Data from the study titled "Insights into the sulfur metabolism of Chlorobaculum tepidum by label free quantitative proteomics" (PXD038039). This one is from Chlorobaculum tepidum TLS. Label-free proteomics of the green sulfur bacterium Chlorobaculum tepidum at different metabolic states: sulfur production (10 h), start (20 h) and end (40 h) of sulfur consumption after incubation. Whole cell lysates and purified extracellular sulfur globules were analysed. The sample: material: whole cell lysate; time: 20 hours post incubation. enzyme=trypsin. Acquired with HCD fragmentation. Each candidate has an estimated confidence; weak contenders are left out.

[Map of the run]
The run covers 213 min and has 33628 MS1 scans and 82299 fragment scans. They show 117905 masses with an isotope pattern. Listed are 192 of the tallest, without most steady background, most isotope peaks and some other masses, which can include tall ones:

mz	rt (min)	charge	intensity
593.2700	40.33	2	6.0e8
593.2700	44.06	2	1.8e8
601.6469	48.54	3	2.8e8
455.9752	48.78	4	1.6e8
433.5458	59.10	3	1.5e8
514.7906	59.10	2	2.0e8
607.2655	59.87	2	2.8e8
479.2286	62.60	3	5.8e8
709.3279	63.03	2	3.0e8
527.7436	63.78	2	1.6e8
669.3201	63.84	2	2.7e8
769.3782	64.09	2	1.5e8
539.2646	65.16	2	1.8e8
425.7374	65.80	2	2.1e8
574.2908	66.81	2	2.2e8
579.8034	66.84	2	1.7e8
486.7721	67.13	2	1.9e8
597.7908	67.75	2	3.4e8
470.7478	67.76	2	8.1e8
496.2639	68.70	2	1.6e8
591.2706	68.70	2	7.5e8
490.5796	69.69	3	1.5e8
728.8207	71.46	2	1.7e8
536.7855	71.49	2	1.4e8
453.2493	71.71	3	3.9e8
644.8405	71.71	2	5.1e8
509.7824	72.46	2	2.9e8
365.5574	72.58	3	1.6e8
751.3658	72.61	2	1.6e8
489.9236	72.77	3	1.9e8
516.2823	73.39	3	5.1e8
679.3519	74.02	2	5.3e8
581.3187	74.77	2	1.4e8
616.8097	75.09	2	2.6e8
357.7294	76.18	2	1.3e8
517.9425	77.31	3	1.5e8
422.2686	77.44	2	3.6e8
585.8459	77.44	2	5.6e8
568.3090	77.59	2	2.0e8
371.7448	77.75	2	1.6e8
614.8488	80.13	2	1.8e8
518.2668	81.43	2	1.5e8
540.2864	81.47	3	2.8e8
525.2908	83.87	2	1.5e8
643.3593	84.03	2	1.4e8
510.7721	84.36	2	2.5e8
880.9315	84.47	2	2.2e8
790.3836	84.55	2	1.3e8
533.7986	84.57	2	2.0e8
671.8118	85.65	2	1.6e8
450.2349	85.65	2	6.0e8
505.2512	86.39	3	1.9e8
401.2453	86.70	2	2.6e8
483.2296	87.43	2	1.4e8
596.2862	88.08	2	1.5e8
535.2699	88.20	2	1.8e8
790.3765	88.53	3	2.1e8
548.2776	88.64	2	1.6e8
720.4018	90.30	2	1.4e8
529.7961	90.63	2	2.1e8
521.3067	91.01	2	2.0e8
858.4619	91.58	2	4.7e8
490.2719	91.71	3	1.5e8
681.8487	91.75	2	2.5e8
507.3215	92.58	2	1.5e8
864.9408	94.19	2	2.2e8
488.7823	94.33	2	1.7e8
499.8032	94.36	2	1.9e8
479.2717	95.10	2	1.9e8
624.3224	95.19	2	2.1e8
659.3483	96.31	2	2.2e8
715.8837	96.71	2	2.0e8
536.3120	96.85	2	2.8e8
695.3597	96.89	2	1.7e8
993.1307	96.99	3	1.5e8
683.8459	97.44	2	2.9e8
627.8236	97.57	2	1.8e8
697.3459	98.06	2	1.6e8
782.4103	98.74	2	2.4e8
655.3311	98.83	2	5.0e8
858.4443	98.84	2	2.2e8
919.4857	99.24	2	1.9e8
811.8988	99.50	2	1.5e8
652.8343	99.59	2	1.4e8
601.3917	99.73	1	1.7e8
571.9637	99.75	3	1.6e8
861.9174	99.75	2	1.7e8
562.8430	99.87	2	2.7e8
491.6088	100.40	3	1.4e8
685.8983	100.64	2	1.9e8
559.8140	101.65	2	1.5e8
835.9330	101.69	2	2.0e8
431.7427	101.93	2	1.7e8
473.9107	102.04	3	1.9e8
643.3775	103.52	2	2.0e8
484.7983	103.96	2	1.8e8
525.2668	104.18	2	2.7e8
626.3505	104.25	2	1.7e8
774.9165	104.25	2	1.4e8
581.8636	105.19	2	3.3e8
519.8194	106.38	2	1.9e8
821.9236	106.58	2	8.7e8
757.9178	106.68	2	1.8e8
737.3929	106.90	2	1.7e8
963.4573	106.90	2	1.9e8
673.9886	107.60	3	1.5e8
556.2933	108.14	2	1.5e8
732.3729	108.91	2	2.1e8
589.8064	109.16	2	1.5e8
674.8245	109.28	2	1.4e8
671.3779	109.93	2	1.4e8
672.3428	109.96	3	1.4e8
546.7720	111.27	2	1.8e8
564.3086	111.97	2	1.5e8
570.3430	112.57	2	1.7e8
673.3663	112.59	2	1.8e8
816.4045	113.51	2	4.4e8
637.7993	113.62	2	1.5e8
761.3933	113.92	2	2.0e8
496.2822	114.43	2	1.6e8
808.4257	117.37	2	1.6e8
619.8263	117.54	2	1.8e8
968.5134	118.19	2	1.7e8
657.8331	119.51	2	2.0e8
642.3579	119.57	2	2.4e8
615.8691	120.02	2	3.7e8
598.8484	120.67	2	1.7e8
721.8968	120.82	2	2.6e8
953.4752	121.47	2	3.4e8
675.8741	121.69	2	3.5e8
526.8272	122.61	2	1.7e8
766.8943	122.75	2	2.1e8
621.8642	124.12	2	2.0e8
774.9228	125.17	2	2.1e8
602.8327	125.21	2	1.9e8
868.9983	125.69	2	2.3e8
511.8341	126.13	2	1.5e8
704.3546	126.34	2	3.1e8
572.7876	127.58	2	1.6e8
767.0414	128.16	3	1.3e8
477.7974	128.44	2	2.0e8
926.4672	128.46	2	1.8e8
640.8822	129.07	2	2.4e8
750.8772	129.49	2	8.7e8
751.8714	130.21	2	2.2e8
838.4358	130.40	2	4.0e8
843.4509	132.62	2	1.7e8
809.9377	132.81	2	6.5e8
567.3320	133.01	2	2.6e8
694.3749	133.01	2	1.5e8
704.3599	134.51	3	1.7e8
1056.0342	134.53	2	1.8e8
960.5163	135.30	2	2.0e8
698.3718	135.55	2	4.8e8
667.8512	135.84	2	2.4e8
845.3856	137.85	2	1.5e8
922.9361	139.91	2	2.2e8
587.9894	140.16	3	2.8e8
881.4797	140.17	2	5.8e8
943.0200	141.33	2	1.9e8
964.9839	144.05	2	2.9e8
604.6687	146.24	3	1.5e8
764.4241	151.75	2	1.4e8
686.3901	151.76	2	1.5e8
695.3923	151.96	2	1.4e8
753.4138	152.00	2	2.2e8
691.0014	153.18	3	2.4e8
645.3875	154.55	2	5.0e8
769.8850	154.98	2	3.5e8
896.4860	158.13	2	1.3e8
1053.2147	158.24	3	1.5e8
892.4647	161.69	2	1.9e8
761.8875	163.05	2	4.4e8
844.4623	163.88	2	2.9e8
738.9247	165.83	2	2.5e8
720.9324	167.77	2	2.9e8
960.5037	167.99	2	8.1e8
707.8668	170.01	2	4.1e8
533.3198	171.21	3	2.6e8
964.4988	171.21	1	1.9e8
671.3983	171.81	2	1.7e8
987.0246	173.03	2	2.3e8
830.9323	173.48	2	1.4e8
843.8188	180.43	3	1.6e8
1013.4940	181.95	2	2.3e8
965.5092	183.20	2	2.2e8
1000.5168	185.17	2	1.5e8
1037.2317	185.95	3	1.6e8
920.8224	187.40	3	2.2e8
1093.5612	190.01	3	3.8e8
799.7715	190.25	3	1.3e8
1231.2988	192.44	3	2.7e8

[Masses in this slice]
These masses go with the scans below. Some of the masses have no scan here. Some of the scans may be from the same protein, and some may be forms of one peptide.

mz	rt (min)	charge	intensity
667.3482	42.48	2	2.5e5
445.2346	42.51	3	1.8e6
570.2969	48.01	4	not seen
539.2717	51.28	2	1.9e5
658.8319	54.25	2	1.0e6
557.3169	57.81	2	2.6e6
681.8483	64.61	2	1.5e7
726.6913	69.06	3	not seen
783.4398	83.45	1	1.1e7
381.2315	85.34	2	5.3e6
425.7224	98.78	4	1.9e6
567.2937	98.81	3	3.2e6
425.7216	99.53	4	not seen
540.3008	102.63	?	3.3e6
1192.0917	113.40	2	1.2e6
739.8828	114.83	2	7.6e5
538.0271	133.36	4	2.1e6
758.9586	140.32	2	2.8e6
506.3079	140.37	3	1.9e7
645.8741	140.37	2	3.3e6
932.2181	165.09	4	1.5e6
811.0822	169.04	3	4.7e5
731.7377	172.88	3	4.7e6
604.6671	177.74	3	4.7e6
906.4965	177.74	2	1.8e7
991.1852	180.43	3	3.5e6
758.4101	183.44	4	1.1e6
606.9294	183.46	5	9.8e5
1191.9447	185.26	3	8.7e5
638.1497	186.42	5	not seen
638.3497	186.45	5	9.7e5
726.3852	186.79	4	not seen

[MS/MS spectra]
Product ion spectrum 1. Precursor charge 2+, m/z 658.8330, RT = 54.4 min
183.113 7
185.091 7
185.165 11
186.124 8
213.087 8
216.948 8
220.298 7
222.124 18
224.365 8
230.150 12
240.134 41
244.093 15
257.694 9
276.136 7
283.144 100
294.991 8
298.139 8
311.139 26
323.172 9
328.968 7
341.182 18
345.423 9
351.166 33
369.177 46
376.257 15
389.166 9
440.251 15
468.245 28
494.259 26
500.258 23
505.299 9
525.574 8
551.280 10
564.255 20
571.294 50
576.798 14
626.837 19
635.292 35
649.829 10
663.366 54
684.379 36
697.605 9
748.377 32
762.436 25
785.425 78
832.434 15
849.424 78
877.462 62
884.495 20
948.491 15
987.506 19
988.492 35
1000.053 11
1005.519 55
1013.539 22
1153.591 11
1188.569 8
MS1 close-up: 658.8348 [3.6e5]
Best hit: [Gln->pyro-Glu]-QKEVTLANQM[Oxidation]R
How sure: highly likely
Fragment ions: 222.124 (b2-18); 240.134 (b2); 341.182 (a3); 351.166 (b3-18); 369.177 (b3); 440.251 (a4); 468.245 (b4); 500.258 (y4-64); 551.280 (b5-18); 564.255 (y4); 571.294 (y5-64); 626.837 (prec-64(2+)); 635.292 (y5); 649.829 (prec-18(2+)); 684.379 (y6-64); 748.377 (y6); 785.425 (y7-64); 849.424 (y7); 884.495 (y8-64); 948.491 (y8); 1013.539 (y9-64)
Likely interfering peptide: YFQDVSAETKK/2 at m/z 658.33, with 311.139 (b2); 376.257 (y3); 505.299 (y4); 663.366 (y6); 762.436 (y7); 877.462 (y8); 1005.519 (y9)

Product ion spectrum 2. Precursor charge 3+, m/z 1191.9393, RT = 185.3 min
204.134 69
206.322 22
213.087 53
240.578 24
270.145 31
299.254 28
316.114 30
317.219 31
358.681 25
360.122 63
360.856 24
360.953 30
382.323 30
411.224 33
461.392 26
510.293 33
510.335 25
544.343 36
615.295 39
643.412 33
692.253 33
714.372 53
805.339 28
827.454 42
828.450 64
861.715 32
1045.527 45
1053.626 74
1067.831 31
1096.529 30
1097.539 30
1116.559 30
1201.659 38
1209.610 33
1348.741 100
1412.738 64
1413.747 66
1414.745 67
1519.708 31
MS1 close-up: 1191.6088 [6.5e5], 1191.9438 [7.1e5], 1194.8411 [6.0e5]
Best hit: KEIEDVIMSSGEEAISSLQIPDM[Oxidation]PAEIVNLIGK via the M+2 peak
How sure: about even
Other contenders: KEIEDVIMSSGEEAISSLQ[Deamidated]IPDM[Oxidation]PAEIVNLIGK via the M+1 peak (less likely)
Fragment ions under the best match: 204.134 (y2); 316.114 (internal-GEE); 317.219 (y3); 360.122 (internal-PDM[Oxidation]); 411.224 (internal-PAEI); 510.293 (internal-PAEIV); 544.343 (y5); 615.295 (b5); 643.412 (y6); 714.372 (b6); 827.454 (b7); 828.450 (b7+i); 1045.527 (b9); 1053.626 (y10); 1348.741 (y13-64); 1412.738 (y13); 1413.747 (y13+i); 1414.745 (y13+2i)

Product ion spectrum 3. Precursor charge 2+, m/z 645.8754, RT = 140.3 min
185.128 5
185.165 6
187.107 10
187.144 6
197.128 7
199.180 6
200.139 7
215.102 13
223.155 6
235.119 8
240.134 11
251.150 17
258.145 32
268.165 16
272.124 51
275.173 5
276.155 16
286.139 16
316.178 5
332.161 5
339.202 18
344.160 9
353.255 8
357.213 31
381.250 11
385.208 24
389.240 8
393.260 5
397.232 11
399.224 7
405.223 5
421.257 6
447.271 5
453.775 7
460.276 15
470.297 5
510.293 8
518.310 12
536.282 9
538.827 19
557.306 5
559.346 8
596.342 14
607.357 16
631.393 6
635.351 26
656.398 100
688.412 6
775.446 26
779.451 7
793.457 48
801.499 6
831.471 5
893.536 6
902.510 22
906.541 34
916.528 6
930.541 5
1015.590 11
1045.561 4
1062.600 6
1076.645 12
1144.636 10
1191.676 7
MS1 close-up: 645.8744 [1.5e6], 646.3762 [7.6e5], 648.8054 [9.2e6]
Best hit: VDGIIHPVAIEK
How sure: almost certain
Fragment ions: 185.128 (internal-AI); 187.107 (a2); 197.128 (internal-PV); 215.102 (b2); 223.155 (internal-IH-28); 235.119 (internal-HP); 251.150 (internal-IH); 258.145 (y2-18); 268.165 (internal-PVA); 272.124 (b3); 276.155 (y2); 286.139 (internal-DGI); 357.213 (a4); 381.250 (internal-PVAI); 385.208 (b4); 389.240 (y3); 397.232 (y7(2+)); 399.224 (internal-DGII); 405.223 (internal-HPVA); 421.257 (internal-GIIH); 447.271 (internal-IHPV); 453.775 (y8(2+)); 460.276 (y4); 510.293 (internal-PVAIE); 538.827 (y10(2+)); 559.346 (y5); 596.342 (y11(2+)); 607.357 (a6); 635.351 (b6); 656.398 (y6); 775.446 (y7-18); 793.457 (y7); 831.471 (b8); 902.510 (b9); 906.541 (y8); 1015.590 (b10); 1076.645 (y10); 1144.636 (b11); 1191.676 (y11)

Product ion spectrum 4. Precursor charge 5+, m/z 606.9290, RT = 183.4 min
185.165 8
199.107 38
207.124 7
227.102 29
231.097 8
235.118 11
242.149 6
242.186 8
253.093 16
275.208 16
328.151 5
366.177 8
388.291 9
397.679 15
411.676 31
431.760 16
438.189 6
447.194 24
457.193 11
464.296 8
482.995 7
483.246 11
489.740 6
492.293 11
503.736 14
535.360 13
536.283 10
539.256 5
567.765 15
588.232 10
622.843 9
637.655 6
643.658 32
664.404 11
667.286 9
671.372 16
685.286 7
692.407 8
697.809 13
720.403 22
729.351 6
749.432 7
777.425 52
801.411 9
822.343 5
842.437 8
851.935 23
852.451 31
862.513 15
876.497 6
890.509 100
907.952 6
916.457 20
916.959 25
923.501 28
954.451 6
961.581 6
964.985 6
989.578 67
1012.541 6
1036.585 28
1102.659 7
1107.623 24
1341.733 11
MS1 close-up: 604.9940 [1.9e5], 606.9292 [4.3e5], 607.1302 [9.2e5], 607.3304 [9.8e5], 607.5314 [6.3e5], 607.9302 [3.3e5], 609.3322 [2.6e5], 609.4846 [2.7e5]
Best hit: AGLLHDIGLVLPETEMPHALAGMEFLKK
How sure: almost certain
Fragment ions: 199.107 (internal-PE-28); 207.124 (internal-PH-28); 227.102 (internal-PE); 231.097 (internal-ET); 235.118 (internal-PH); 242.149 (b3); 242.186 (internal-LK); 253.093 (internal-HD); 275.208 (y2); 328.151 (internal-PET); 366.177 (internal-LHD); 388.291 (y3); 457.193 (internal-PETE); 464.296 (a5); 492.293 (b5); 535.360 (y4); 588.232 (internal-PETEM); 622.843 (y11(2+)); 643.658 (y17(3+)); 664.404 (y5); 671.372 (y12(2+)); 685.286 (internal-PETEMP); 692.407 (a7); 720.403 (b7); 749.432 (a8); 777.425 (b8); 801.411 (y14(2+)); 851.935 (y15(2+)); 862.513 (a9); 890.509 (b9); 907.952 (y16-17(2+)); 916.457 (y16(2+)); 916.959 (y16(2+)+i); 923.501 (y8); 961.581 (a10); 964.985 (y17(2+)); 989.578 (b10); 1036.585 (y9); 1102.659 (b11); 1107.623 (y10); 1341.733 (y12)

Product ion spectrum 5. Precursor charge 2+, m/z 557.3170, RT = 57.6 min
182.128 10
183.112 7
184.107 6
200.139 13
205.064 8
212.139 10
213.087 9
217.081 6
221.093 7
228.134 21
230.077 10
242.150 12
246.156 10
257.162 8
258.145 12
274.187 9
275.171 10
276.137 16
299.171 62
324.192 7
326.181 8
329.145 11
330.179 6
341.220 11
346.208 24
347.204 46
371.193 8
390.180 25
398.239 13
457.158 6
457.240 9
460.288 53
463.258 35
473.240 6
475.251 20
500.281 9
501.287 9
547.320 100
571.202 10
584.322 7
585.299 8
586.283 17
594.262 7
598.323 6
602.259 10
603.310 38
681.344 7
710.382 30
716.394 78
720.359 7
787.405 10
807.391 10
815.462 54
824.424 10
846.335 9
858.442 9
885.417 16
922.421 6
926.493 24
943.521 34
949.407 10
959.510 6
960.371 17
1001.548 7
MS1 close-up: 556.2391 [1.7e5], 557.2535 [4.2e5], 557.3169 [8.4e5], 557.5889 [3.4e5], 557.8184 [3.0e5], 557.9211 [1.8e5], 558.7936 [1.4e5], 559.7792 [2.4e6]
Best hit: AVQVIQEAQK
How sure: almost certain
Fragment ions: 257.162 (y2-18); 258.145 (y2-17); 275.171 (y2); 299.171 (b3); 329.145 (internal-QEA); 341.220 (internal-QVI); 346.208 (y3); 371.193 (internal-IQE); 398.239 (b4); 457.240 (y4-18); 463.258 (y8-18(2+)); 475.251 (y4); 585.299 (y5-18); 586.283 (y5-17); 603.310 (y5); 716.394 (y6); 815.462 (y7); 926.493 (y8-17); 943.521 (y8)
Likely interfering peptide: M[Oxidation]KNPDEDNYSITAR/3 at m/z 557.25, with 246.156 (y2); 276.137 (b2); 347.204 (y3); 390.180 (b3); 460.288 (y4); 547.320 (y5); 602.259 (b5); 710.382 (y6); 824.424 (y7); 846.335 (b7); 960.371 (b8)

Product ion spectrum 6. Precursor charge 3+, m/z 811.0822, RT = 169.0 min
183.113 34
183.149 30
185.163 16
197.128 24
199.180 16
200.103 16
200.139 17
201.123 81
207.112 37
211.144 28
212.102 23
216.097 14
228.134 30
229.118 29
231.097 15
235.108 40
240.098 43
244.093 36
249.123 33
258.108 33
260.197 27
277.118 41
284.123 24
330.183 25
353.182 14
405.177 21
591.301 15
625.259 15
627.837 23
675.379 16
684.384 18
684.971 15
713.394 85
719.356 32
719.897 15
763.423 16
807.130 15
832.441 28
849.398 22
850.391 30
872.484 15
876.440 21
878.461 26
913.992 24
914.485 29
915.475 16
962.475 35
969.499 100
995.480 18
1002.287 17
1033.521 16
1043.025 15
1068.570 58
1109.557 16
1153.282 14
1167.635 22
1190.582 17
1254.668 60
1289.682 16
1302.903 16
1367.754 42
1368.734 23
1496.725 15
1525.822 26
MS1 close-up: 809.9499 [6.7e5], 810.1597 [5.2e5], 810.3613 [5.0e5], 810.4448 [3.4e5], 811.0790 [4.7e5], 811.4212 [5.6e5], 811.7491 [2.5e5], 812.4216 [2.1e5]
Best hit: ISFEQATESALSVVHIQSDELK
How sure: almost certain
Fragment ions: 183.113 (b2-18); 200.103 (internal-QA); 201.123 (b2); 207.112 (internal-SF-28); 216.097 (internal-QS); 231.097 (internal-TE); 235.108 (internal-SF); 240.098 (internal-EQ-18); 249.123 (internal-FE-28); 258.108 (internal-EQ); 260.197 (y2); 277.118 (internal-FE); 330.183 (b3-18); 405.177 (internal-FEQ); 591.301 (y5); 627.837 (y11(2+)); 675.379 (y12-18(2+)); 684.384 (y12(2+)); 719.356 (y6); 719.897 (y13(2+)); 763.423 (y14(2+)); 832.441 (y7); 878.461 (y16(2+)); 969.499 (y8); 1033.521 (y19-18(2+)); 1068.570 (y9); 1167.635 (y10); 1254.668 (y11); 1367.754 (y12); 1525.822 (y14)

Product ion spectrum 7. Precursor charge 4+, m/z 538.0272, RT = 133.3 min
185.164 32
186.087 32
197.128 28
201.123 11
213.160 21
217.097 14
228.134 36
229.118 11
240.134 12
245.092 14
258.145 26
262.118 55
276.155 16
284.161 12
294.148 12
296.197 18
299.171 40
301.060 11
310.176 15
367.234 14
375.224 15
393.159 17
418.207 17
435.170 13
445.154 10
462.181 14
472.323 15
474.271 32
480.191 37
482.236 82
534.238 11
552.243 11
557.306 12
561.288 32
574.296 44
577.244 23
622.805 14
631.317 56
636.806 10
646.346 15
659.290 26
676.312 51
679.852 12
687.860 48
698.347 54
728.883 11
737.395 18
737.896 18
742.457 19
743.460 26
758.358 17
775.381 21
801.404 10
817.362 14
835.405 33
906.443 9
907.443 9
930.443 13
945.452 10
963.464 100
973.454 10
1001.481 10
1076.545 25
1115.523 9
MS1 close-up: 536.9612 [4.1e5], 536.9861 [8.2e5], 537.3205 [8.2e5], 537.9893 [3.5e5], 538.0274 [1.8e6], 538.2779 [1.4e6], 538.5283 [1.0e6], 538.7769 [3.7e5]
Best hit: FNMSPVVLNAIGAHHGEVEK
How sure: almost certain
Fragment ions: 185.164 (internal-VL-28); 186.087 (internal-NA); 197.128 (internal-PV); 201.123 (internal-EV-28); 213.160 (internal-VL); 228.134 (internal-LN); 229.118 (internal-EV); 245.092 (b2-17); 258.145 (y2-18); 262.118 (b2); 276.155 (y2); 284.161 (internal-SPV); 296.197 (internal-PVV); 299.171 (internal-LNA); 375.224 (y3); 393.159 (b3); 418.207 (y7(2+)); 462.181 (b4-18); 480.191 (b4); 482.236 (y9(2+)); 557.306 (y16(3+)); 561.288 (y5); 574.296 (y11(2+)); 577.244 (b5); 622.805 (y12-17(2+)); 631.317 (y12(2+)); 659.290 (b6-17); 676.312 (b6); 687.860 (y13(2+)); 698.347 (y6); 728.883 (y14-17(2+)); 737.395 (y14(2+)); 737.896 (y14(2+)+i); 758.358 (b7-17); 775.381 (b7); 835.405 (y7); 906.443 (y8); 907.443 (y8+i); 945.452 (y9-18); 963.464 (y9); 1076.545 (y10)

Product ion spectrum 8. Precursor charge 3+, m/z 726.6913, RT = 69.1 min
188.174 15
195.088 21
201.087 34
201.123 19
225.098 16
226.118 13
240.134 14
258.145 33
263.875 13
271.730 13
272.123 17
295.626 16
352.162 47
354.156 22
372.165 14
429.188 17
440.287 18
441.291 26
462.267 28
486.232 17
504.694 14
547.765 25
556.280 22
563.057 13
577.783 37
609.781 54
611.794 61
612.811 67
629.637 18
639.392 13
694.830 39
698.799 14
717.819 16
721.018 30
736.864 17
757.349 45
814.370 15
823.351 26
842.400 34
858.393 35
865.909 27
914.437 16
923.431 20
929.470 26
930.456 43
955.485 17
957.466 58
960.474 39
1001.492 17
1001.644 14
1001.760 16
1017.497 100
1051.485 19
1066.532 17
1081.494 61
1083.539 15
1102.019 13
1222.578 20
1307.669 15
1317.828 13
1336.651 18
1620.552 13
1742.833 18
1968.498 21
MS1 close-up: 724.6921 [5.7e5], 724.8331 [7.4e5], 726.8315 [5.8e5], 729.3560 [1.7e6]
Best hit: AREEAAETVHQIHEEATQK via the M+1 peak
How sure: almost certain
Fragment ions: 258.145 (y2-17); 272.123 (internal-EAA); 486.232 (b4); 547.765 (b10(2+)); 611.794 (b11(2+)); 736.864 (b13(2+)); 757.349 (b7); 842.400 (y7); 858.393 (b8); 865.909 (b15(2+)); 929.470 (a9); 955.485 (y8); 957.466 (b9); 1083.539 (y9); 1222.578 (b11)

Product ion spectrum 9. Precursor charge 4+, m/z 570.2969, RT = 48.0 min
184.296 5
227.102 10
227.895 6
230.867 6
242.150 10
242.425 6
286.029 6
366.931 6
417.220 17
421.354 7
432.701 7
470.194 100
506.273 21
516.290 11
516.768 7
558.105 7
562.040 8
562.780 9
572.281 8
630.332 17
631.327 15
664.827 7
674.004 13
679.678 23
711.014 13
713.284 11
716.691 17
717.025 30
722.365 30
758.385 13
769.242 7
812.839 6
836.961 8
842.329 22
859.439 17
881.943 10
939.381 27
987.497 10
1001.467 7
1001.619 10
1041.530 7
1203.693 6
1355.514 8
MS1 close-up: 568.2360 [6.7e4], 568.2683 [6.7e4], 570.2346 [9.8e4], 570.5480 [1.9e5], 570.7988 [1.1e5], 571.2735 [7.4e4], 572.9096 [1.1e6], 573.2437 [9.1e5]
Best hit: LQEQREELKHQTQNVQNR
How sure: almost certain
Fragment ions: 242.150 (b2); 417.220 (y3); 516.290 (y4); 562.780 (y9(2+)); 630.332 (y5); 679.678 (y16(3+)); 722.365 (y17(3+)); 758.385 (y6); 859.439 (y7); 881.943 (b14(2+)); 987.497 (y8)

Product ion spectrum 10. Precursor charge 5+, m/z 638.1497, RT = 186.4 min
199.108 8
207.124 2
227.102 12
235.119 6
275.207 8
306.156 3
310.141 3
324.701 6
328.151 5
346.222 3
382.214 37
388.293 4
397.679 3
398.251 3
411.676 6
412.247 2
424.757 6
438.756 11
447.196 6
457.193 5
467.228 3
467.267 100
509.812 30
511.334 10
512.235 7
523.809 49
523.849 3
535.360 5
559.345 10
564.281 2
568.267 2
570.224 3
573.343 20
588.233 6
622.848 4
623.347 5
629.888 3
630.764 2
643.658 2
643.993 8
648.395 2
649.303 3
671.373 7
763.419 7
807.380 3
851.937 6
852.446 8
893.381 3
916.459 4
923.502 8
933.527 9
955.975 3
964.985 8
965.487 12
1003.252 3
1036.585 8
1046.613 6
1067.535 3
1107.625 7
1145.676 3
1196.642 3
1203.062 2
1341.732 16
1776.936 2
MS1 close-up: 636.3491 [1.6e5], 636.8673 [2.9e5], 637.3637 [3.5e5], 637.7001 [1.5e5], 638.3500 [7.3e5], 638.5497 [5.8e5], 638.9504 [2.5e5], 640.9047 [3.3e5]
Against scan 4, this peptide measures about 156.10 Da heavier. Recurring here: that scan's y10, y11(2+), y12, y12(2+), y15(2+), y16(2+), y17(2+) and y17(3+). Shifted by that mass: that scan's b3 to 398.251 (b4 here), b5 to 648.395 (b6 here), b8 to 933.527 (b9 here), b9 to 1046.613 (b10 here), b10 to 1145.676 (b11 here).
Best hit: RAGLLHDIGLVLPETEMPHALAGMEFLKK
How sure: almost certain
Fragment ions: 199.108 (internal-PE-28); 207.124 (internal-PH-28); 227.102 (internal-PE); 235.119 (internal-PH); 275.207 (y2); 306.156 (internal-PHA); 310.141 (internal-PET-18); 324.701 (b6(2+)); 328.151 (internal-PET); 382.214 (b7(2+)); 388.293 (y3); 398.251 (b4); 438.756 (b8(2+)); 457.193 (internal-PETE); 467.267 (b9(2+)); 511.334 (b5); 523.809 (b10(2+)); 535.360 (y4); 573.343 (b11(2+)); 588.233 (internal-PETEM); 622.848 (y11(2+)); 623.347 (y11(2+)+i); 629.888 (b12(2+)); 643.658 (y17(3+)); 648.395 (b6); 671.373 (y12(2+)); 763.419 (b7); 851.937 (y15(2+)); 852.446 (y15(2+)+i); 916.459 (y16(2+)); 923.502 (y8); 933.527 (b9); 955.975 (y17-18(2+)); 964.985 (y17(2+)); 965.487 (y17(2+)+i); 1036.585 (y9); 1046.613 (b10); 1107.625 (y10); 1145.676 (b11); 1196.642 (b23(2+)); 1341.732 (y12)

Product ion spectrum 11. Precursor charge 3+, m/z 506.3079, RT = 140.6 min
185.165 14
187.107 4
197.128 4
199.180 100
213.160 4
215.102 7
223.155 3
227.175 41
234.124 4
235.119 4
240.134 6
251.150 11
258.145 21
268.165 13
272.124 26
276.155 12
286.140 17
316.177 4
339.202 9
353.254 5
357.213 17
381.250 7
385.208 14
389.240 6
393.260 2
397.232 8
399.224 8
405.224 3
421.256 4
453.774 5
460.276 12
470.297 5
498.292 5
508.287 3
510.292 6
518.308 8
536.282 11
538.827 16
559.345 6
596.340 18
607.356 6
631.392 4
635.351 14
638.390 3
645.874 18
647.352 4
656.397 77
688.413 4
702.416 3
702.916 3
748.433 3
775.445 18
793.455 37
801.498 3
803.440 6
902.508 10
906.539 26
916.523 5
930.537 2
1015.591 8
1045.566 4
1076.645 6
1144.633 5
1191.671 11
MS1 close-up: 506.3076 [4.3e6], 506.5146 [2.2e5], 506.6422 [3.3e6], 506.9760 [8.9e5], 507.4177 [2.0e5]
Relative to scan 3, this peptide measures about 226.17 Da heavier. The two peak together, so the shorter may have broken off the longer in the ion source. Recurring here: that scan's y7, y7(2+), y8, y8(2+), y10, y10(2+), y11 and y11(2+). Shifted by that mass: scan 3's b3 to 498.292 (b5 here).
Best hit: LLVDGIIHPVAIEK
How sure: almost certain
Fragment ions: 185.165 (internal-LV-28); 187.107 (internal-VD-28); 197.128 (internal-PV); 199.180 (a2); 213.160 (internal-LV); 215.102 (internal-VD); 223.155 (internal-IH-28); 227.175 (b2); 235.119 (internal-HP); 251.150 (internal-IH); 258.145 (y2-18); 268.165 (internal-PVA); 272.124 (internal-VDG); 276.155 (y2); 286.140 (internal-DGI); 381.250 (internal-PVAI); 385.208 (internal-LVDG); 389.240 (y3); 397.232 (y7(2+)); 399.224 (internal-DGII); 405.224 (internal-HPVA); 421.256 (internal-GIIH); 453.774 (y8(2+)); 460.276 (y4); 470.297 (a5); 498.292 (b5); 510.292 (internal-PVAIE); 538.827 (y10(2+)); 559.345 (y5); 596.340 (y11(2+)); 638.390 (y6-18); 645.874 (y12(2+)); 656.397 (y6); 702.416 (y13(2+)); 702.916 (y13(2+)+i); 775.445 (y7-18); 793.455 (y7); 906.539 (y8); 1076.645 (y10); 1191.671 (y11)

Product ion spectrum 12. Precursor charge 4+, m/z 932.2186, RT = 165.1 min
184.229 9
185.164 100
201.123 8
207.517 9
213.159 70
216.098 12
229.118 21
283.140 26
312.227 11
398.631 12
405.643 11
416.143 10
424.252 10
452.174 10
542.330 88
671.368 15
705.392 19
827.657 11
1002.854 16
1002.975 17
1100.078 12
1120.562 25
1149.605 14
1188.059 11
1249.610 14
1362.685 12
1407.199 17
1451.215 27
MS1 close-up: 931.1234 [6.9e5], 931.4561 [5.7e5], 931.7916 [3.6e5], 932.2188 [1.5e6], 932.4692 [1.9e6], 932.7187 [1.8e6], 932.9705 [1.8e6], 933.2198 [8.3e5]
Best hit: VIVEGDNVSDSQADVLAHDIASKIESEAQYPGQIK
How sure: about even
Fragment ions: 185.164 (a2); 201.123 (internal-VE-28); 213.159 (b2); 216.098 (internal-SQ); 229.118 (internal-VE); 283.140 (internal-PGQ); 312.227 (b3); 416.143 (internal-EGDN); 542.330 (y5); 705.392 (y6); 1120.562 (y10); 1249.610 (y11); 1362.685 (y12); 1407.199 (y26(2+))

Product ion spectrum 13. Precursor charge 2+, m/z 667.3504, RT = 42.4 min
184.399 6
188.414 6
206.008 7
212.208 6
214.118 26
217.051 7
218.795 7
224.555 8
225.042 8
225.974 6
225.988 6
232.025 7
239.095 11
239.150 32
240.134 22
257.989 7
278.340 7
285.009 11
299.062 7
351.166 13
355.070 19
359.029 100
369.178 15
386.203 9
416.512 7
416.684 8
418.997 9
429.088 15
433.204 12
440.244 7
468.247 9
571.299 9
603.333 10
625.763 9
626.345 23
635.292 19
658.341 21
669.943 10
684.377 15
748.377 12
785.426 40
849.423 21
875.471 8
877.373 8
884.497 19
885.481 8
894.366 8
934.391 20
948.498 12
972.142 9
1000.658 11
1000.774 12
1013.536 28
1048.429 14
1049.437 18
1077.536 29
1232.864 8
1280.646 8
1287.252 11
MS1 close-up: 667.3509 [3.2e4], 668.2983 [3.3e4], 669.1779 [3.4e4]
Relative to scan 1, this peptide measures about 17.03 Da heavier. Shared peaks include that scan's y5, y6, y7 and y8. Moved by the same mass: scan 1's b3 to 386.203.
Best hit: QKEVTLANQM[Oxidation]R
How sure: almost certain
Fragment ions: 239.150 (b2-18); 240.134 (b2-17); 369.178 (b3-17); 386.203 (b3); 468.247 (b4-17); 571.299 (y5-64); 635.292 (y5); 658.341 (prec-18(2+)); 684.377 (y6-64); 748.377 (y6); 785.426 (y7-64); 849.423 (y7); 884.497 (y8-64); 948.498 (y8); 1013.536 (y9-64); 1077.536 (y9)

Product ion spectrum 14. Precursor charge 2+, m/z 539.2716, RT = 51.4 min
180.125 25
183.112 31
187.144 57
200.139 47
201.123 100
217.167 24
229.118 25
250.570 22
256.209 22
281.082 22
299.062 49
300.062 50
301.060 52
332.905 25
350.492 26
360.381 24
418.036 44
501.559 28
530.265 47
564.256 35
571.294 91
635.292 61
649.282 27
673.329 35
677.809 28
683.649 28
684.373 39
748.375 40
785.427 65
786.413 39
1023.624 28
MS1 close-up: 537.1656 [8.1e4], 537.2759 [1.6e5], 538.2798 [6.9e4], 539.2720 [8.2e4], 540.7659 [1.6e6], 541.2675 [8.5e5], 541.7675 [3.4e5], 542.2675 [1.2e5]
Against scan 1, this peptide measures about 239.12 Da lighter. Recurring here: that scan's y4, y5 and y6. Moved by the same mass: that scan's b4 to 229.118 (b2 here).
Best hit: EVTLANQM[Oxidation]R
How sure: almost certain
Fragment ions: 201.123 (a2); 229.118 (b2); 530.265 (prec-18(2+)); 564.256 (y4); 571.294 (y5-64); 635.292 (y5); 748.375 (y6); 785.427 (y7-64)

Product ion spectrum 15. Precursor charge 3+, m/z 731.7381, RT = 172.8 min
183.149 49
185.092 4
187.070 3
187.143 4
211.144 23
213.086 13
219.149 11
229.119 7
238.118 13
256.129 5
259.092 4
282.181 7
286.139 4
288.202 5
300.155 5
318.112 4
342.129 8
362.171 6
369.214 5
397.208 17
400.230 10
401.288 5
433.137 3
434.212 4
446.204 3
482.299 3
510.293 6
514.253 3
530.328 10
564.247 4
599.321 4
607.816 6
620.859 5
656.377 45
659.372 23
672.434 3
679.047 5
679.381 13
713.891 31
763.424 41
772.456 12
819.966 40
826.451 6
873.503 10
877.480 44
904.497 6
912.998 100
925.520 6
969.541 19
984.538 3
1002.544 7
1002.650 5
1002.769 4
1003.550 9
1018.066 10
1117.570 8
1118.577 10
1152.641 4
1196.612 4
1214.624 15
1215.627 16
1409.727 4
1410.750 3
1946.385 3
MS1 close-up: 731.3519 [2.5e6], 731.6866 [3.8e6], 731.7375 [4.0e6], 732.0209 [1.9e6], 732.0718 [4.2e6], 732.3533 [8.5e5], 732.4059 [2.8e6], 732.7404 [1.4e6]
Best hit: ASPIADLVDAANIVSLSRPGAR
How sure: highly likely
Fragment ions: 183.149 (internal-PI-28); 185.092 (internal-SP); 187.070 (internal-AD); 211.144 (internal-PI); 229.119 (internal-DL); 238.118 (b3-18); 256.129 (b3); 282.181 (internal-PIA); 286.139 (internal-VDA); 300.155 (internal-IAD); 369.214 (b4); 397.208 (internal-PIAD); 400.230 (y4); 510.293 (internal-PIADL); 620.859 (y12(2+)); 656.377 (y13(2+)); 679.047 (y20(3+)); 679.381 (y20(3+)+i); 713.891 (y14(2+)); 763.424 (y15(2+)); 819.966 (y16(2+)); 826.451 (y8-17); 877.480 (y17(2+)); 912.998 (y18(2+)); 925.520 (y9-17); 969.541 (y19(2+)); 1018.066 (y20(2+)); 1152.641 (y11-17)
Likely interfering peptide: FVDAMADDLPDETIEEIIR/3 at m/z 731.35, with 288.202 (y2); 362.171 (b3); 401.288 (y3); 530.328 (y4); 564.247 (b5); 659.372 (y5); 772.456 (y6); 873.503 (y7); 1002.544 (y8); 1117.570 (y9); 1214.624 (y10)

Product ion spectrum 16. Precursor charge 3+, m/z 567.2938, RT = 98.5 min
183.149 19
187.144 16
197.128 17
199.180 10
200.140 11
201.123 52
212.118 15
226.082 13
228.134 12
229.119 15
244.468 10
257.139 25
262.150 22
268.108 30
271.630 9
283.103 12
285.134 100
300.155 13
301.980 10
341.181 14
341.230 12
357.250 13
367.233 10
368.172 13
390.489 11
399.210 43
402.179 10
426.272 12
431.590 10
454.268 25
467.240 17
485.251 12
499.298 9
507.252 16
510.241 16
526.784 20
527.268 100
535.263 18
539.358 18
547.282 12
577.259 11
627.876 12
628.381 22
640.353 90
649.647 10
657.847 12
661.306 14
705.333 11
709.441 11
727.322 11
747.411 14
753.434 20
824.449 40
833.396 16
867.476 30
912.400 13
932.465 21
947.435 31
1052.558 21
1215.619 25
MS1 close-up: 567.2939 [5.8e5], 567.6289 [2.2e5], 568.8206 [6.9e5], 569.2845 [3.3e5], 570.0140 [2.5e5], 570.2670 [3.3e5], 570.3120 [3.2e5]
Best hit: FHTVYGQNLLQHSR
How sure: almost certain
Fragment ions: 200.140 (internal-NL-28); 201.123 (internal-TV); 228.134 (internal-NL); 257.139 (a2); 262.150 (y2); 285.134 (b2); 368.172 (b3-18); 399.210 (y3); 467.240 (b4-18); 485.251 (b4); 510.241 (y4-17); 526.784 (y9(2+)); 527.268 (y4); 640.353 (y5); 657.847 (y11(2+)); 705.333 (b6); 753.434 (y6); 833.396 (b7); 867.476 (y7); 947.435 (b8); 1052.558 (y9); 1215.619 (y10)

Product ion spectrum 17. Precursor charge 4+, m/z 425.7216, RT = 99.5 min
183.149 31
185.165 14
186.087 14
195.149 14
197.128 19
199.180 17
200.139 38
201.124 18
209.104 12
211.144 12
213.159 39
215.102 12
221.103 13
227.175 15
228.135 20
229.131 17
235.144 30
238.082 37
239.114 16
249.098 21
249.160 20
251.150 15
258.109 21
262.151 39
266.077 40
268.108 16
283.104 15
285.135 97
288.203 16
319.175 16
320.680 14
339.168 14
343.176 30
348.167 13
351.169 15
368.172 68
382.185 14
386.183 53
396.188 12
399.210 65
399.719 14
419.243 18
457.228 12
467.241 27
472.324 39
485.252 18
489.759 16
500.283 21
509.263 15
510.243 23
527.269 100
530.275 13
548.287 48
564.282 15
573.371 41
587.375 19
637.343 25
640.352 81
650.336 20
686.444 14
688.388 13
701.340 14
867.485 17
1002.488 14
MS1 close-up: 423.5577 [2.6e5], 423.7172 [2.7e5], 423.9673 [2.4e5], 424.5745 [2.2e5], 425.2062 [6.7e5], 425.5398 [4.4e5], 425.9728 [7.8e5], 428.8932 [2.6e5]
Same neutral mass as scan 16, at another charge. Shared peaks include scan 16's b2, b4, y2, y3, y4, y5 and y7.
Best hit: FHTVYGQNLLQHSR
How sure: almost certain
Fragment ions: 262.151 (y2); 285.135 (b2); 320.680 (y5(2+)); 368.172 (b3-18); 382.185 (y3-17); 386.183 (b3); 399.210 (y3); 467.241 (b4-18); 485.252 (b4); 489.759 (y8-17(2+)); 510.243 (y4-17); 527.269 (y4); 640.352 (y5); 867.485 (y7)

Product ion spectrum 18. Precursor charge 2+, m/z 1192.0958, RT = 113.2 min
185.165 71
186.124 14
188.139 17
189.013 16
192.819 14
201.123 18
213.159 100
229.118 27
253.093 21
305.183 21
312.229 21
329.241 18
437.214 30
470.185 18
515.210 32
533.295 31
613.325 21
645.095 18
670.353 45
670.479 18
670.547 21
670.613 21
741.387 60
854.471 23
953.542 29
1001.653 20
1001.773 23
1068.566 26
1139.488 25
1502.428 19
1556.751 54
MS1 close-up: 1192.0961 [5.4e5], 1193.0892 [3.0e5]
Best hit: VIVEGDNVSDSQADVLAHDIASK via the M+1 peak
How sure: almost certain
Fragment ions: 185.165 (a2); 201.123 (internal-VE-28); 213.159 (b2); 229.118 (internal-VE); 253.093 (internal-HD); 305.183 (y3); 312.229 (b3); 437.214 (internal-LAHD); 533.295 (y5); 613.325 (b6); 670.353 (y6); 741.387 (y7); 854.471 (y8); 953.542 (y9); 1068.566 (y10); 1556.751 (y15)

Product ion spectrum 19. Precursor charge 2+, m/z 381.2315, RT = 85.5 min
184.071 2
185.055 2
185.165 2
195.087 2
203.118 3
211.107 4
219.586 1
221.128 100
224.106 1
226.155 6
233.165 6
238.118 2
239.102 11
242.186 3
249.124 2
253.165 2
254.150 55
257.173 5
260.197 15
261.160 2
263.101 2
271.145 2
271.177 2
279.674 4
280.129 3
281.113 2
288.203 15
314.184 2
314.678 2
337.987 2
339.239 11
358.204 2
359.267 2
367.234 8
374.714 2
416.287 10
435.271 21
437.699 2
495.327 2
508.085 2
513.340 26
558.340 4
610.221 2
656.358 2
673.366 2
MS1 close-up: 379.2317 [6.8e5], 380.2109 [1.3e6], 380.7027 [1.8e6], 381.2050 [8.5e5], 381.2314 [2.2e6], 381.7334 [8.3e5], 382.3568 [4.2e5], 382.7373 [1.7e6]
Best hit: TFPGVIK
How sure: almost certain
Fragment ions: 221.128 (a2); 242.186 (y2-18); 249.124 (b2); 254.150 (internal-PGV); 257.173 (y5(2+)); 260.197 (y2); 359.267 (y3); 367.234 (internal-PGVI); 416.287 (y4); 513.340 (y5)

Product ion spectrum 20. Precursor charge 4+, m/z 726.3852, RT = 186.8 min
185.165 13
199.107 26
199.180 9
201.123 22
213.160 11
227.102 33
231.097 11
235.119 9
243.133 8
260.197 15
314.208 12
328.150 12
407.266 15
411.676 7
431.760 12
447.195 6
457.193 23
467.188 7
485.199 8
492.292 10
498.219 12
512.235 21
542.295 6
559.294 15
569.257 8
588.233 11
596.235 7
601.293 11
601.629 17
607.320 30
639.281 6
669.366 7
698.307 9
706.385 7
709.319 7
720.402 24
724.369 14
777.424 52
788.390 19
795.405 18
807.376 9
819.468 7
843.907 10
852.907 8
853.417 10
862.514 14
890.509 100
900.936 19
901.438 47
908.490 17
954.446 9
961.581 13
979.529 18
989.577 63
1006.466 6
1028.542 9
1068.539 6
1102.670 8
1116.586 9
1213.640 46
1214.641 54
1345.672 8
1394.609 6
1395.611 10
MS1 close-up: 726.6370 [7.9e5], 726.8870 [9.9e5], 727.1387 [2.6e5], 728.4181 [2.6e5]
Compared with scan 4, this peptide measures about 128.10 Da lighter. Recurring here: that scan's b5, b7, b8, b9, b10 and b11. Shifted by that mass: that scan's y3 to 260.197 (y2 here), y4 to 407.266 (y3 here), y8 to 795.405 (y7 here), y9 to 908.490 (y8 here), y10 to 979.529 (y9 here).
Best hit: AGLLHDIGLVLPETEMPHALAGMEFLK
How sure: almost certain
Fragment ions: 185.165 (internal-LV-28); 199.107 (internal-PE-28); 213.160 (internal-LV); 227.102 (internal-PE); 231.097 (internal-ET); 235.119 (internal-PH); 260.197 (y2); 328.150 (internal-PET); 407.266 (y3); 457.193 (internal-PETE); 492.292 (b5); 588.233 (internal-PETEM); 607.320 (b6); 720.402 (b7); 724.369 (y6); 777.424 (b8); 795.405 (y7); 862.514 (a9); 890.509 (b9); 900.936 (y16(2+)); 908.490 (y8); 961.581 (a10); 979.529 (y9); 989.577 (b10); 1102.670 (b11); 1116.586 (y10); 1213.640 (y11); 1214.641 (y11+i)

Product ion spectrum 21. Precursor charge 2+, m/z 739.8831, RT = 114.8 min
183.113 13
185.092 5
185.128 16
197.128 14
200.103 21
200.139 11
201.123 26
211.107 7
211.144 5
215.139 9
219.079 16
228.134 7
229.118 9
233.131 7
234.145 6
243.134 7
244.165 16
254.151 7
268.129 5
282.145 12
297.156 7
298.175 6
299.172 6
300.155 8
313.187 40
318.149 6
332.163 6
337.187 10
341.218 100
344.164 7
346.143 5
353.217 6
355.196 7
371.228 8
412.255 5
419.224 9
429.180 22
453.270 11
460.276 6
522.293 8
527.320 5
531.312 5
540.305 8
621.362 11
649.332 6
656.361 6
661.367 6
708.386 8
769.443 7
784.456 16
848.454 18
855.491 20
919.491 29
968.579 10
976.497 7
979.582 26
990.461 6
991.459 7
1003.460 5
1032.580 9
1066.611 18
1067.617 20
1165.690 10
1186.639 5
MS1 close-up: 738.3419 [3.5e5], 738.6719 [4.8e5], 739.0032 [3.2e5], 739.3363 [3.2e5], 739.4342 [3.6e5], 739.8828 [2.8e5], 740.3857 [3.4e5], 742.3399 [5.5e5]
Best hit: EVAM[Oxidation]LAGLM[Oxidation]AAELK
How sure: almost certain
Fragment ions: 201.123 (a2); 211.107 (b2-18); 229.118 (b2); 282.145 (b3-18); 300.155 (b3); 318.149 (internal-VAM[Oxidation]); 332.163 (internal-AM[Oxidation]L); 371.228 (y3-18); 429.180 (b4-18); 460.276 (y4); 531.312 (y5); 784.456 (y8-64); 848.454 (y8); 855.491 (y9-64); 919.491 (y9); 968.579 (y10-64); 1032.580 (y10)
Likely interfering peptide: IAQVSPLIESVPPK/2 at m/z 739.43, with 185.128 (b2); 244.165 (y2); 313.187 (b3); 341.218 (y3); 412.255 (b4); 527.320 (y5); 656.361 (y6); 769.443 (y7); 979.582 (y9); 1066.611 (y10)

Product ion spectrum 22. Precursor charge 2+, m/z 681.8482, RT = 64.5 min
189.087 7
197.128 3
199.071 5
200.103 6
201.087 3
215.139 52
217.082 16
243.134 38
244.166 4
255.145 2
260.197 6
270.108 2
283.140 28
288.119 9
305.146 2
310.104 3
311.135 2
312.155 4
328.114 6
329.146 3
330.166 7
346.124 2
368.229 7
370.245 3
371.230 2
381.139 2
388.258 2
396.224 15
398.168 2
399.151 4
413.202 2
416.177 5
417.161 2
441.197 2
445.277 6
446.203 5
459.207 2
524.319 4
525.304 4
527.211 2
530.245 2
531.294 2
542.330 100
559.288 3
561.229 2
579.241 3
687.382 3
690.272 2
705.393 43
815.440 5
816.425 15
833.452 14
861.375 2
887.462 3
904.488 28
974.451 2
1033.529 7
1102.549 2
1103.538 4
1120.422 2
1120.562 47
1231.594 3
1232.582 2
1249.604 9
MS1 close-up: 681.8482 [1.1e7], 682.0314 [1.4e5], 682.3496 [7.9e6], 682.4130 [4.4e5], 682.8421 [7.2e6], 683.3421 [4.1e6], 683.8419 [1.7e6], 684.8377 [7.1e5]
Best hit: IESEAQYPGQIK
How sure: almost certain
Fragment ions: 189.087 (internal-ES-28); 199.071 (internal-ES-18); 200.103 (internal-AQ); 201.087 (internal-EA); 215.139 (a2); 217.082 (internal-ES); 243.134 (b2); 260.197 (y2); 270.108 (internal-SEA-18); 283.140 (internal-PGQ); 288.119 (internal-SEA); 311.135 (internal-EAQ-18); 312.155 (b3-18); 328.114 (internal-ESE-18); 329.146 (internal-EAQ); 330.166 (b3); 346.124 (internal-ESE); 370.245 (y3-18); 371.230 (y3-17); 388.258 (y3); 396.224 (internal-PGQI); 416.177 (internal-SEAQ); 417.161 (internal-ESEA); 441.197 (b4-18); 445.277 (y4); 446.203 (internal-QYPG); 459.207 (b4); 525.304 (y5-17); 530.245 (b5); 542.330 (y5); 705.393 (y6); 816.425 (y7-17); 833.452 (y7); 887.462 (y8-17); 904.488 (y8); 1033.529 (y9); 1102.549 (y10-18); 1103.538 (y10-17); 1120.562 (y10); 1231.594 (y11-18); 1232.582 (y11-17); 1249.604 (y11)

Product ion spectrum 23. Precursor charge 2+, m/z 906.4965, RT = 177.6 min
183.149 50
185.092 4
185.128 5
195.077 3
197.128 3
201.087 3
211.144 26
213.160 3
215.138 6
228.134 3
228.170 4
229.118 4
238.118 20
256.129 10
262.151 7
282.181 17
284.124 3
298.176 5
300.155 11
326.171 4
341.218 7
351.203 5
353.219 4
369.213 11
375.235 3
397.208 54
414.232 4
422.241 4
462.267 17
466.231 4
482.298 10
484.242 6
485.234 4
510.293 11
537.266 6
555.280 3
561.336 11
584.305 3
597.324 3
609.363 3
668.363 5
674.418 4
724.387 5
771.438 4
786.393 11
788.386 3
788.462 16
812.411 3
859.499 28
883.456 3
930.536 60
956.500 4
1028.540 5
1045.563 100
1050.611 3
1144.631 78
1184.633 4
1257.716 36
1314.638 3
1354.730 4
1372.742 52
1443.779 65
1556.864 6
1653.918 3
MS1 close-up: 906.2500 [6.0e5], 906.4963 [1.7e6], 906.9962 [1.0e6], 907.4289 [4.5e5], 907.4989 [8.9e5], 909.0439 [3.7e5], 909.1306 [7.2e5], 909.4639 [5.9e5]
Best hit: ASPIADLVDAANIVSLSR
How sure: almost certain
Fragment ions: 183.149 (internal-PI-28); 185.092 (internal-SP); 185.128 (internal-IA); 211.144 (internal-PI); 213.160 (internal-LV); 228.134 (a3); 229.118 (internal-DL); 238.118 (b3-18); 256.129 (b3); 262.151 (y2); 282.181 (internal-PIA); 298.176 (internal-SPI); 300.155 (internal-IAD); 341.218 (a4); 351.203 (b4-18); 369.213 (b4); 375.235 (y3); 397.208 (internal-PIAD); 414.232 (internal-NIVS); 422.241 (b5-18); 462.267 (y4); 510.293 (internal-PIADL); 537.266 (b6-18); 555.280 (b6); 561.336 (y5); 609.363 (internal-PIADLV); 668.363 (b7); 674.418 (y6); 771.438 (y7-17); 788.462 (y7); 859.499 (y8); 930.536 (y9); 1028.540 (y10-17); 1045.563 (y10); 1144.631 (y11); 1257.716 (y12); 1354.730 (y13-18); 1372.742 (y13); 1443.779 (y14); 1556.864 (y15); 1653.918 (y16)

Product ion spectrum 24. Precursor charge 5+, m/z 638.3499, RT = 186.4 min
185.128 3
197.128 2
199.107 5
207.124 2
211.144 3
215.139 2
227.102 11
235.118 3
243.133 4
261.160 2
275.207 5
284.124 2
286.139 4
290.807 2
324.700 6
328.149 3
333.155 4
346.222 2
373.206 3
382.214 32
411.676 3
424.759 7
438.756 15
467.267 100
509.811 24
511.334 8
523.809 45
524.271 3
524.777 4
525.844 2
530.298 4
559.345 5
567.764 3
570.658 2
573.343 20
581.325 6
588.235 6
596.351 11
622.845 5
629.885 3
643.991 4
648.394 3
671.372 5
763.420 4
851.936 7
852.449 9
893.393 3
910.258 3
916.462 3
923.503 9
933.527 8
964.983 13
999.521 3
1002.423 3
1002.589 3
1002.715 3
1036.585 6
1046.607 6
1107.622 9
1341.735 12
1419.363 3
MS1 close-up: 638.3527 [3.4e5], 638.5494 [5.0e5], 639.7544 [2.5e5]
Best hit: RAGLLHDIGLVLPETEMPHALAGMEFLKK via the M+1 peak
How sure: almost certain
Fragment ions: 185.128 (internal-AL); 199.107 (internal-PE-28); 207.124 (internal-PH-28); 211.144 (internal-LP); 227.102 (internal-PE); 235.118 (internal-PH); 261.160 (internal-FL); 275.207 (y2); 286.139 (internal-DIG); 324.700 (b6(2+)); 328.149 (internal-PET); 373.206 (b7-18(2+)); 382.214 (b7(2+)); 438.756 (b8(2+)); 467.267 (b9(2+)); 511.334 (b5); 523.809 (b10(2+)); 573.343 (b11(2+)); 588.235 (internal-PETEM); 622.845 (y11(2+)); 629.885 (b12(2+)); 648.394 (b6); 671.372 (y12(2+)); 763.420 (b7); 851.936 (y15(2+)); 916.462 (y16(2+)); 923.503 (y8); 933.527 (b9); 964.983 (y17(2+)); 1036.585 (y9); 1046.607 (b10); 1107.622 (y10); 1341.735 (y12)

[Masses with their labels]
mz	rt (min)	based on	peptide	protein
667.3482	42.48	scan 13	QKEVTLANQM[Oxidation]R	rny
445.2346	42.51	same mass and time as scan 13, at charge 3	QKEVTLANQM[Oxidation]R	rny
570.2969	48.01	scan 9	LQEQREELKHQTQNVQNR	rny
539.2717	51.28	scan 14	EVTLANQM[Oxidation]R	rny
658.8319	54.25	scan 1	[Gln->pyro-Glu]-QKEVTLANQM[Oxidation]R	rny
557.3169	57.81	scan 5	AVQVIQEAQK	rny
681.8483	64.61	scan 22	IESEAQYPGQIK	rny
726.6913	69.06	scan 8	AREEAAETVHQIHEEATQK via the M+1 peak	rny
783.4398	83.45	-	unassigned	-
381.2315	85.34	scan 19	TFPGVIK	rny
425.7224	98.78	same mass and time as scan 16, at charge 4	FHTVYGQNLLQHSR	rny
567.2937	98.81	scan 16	FHTVYGQNLLQHSR	rny
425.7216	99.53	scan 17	FHTVYGQNLLQHSR	rny
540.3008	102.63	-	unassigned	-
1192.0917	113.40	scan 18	VIVEGDNVSDSQADVLAHDIASK via the M+1 peak	rny
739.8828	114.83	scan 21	EVAM[Oxidation]LAGLM[Oxidation]AAELK	rny
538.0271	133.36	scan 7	FNMSPVVLNAIGAHHGEVEK	rny
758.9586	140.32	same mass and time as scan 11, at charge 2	LLVDGIIHPVAIEK	rny
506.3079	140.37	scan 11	LLVDGIIHPVAIEK	rny
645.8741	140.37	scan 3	VDGIIHPVAIEK	rny
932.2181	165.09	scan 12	VIVEGDNVSDSQADVLAHDIASKIESEAQYPGQIK (uncertain)	rny, if the peptide is right
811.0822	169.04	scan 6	ISFEQATESALSVVHIQSDELK	rny
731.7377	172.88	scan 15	ASPIADLVDAANIVSLSRPGAR	rny
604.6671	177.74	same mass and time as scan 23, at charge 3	ASPIADLVDAANIVSLSR	rny
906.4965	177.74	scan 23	ASPIADLVDAANIVSLSR	rny
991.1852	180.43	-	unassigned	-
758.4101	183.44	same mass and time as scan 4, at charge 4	AGLLHDIGLVLPETEMPHALAGMEFLKK	rny
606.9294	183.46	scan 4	AGLLHDIGLVLPETEMPHALAGMEFLKK	rny
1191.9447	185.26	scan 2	KEIEDVIMSSGEEAISSLQIPDM[Oxidation]PAEIVNLIGK via the M+2 peak (uncertain)	rny
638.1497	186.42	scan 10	RAGLLHDIGLVLPETEMPHALAGMEFLKK	rny
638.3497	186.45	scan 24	RAGLLHDIGLVLPETEMPHALAGMEFLKK via the M+1 peak	rny
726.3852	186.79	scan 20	AGLLHDIGLVLPETEMPHALAGMEFLK	rny

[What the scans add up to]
- Scans 1, 2, 3, 4, 5, 6, 7, 8, 9, 10, 11, 13, 14, 15, 16, 17, 18, 19, 20, 21, 22, 23 and 24: 20 peptides of Ribonuclease Y (rny, Q8KEF5). These scans cover residues 44-53, 97-107, 116-133, 171-189, 205-226, 277-290, 297-329, 332-359, 367-437, 458-464 and 476-510 of its 524 residues. Scan 12 may belong here too.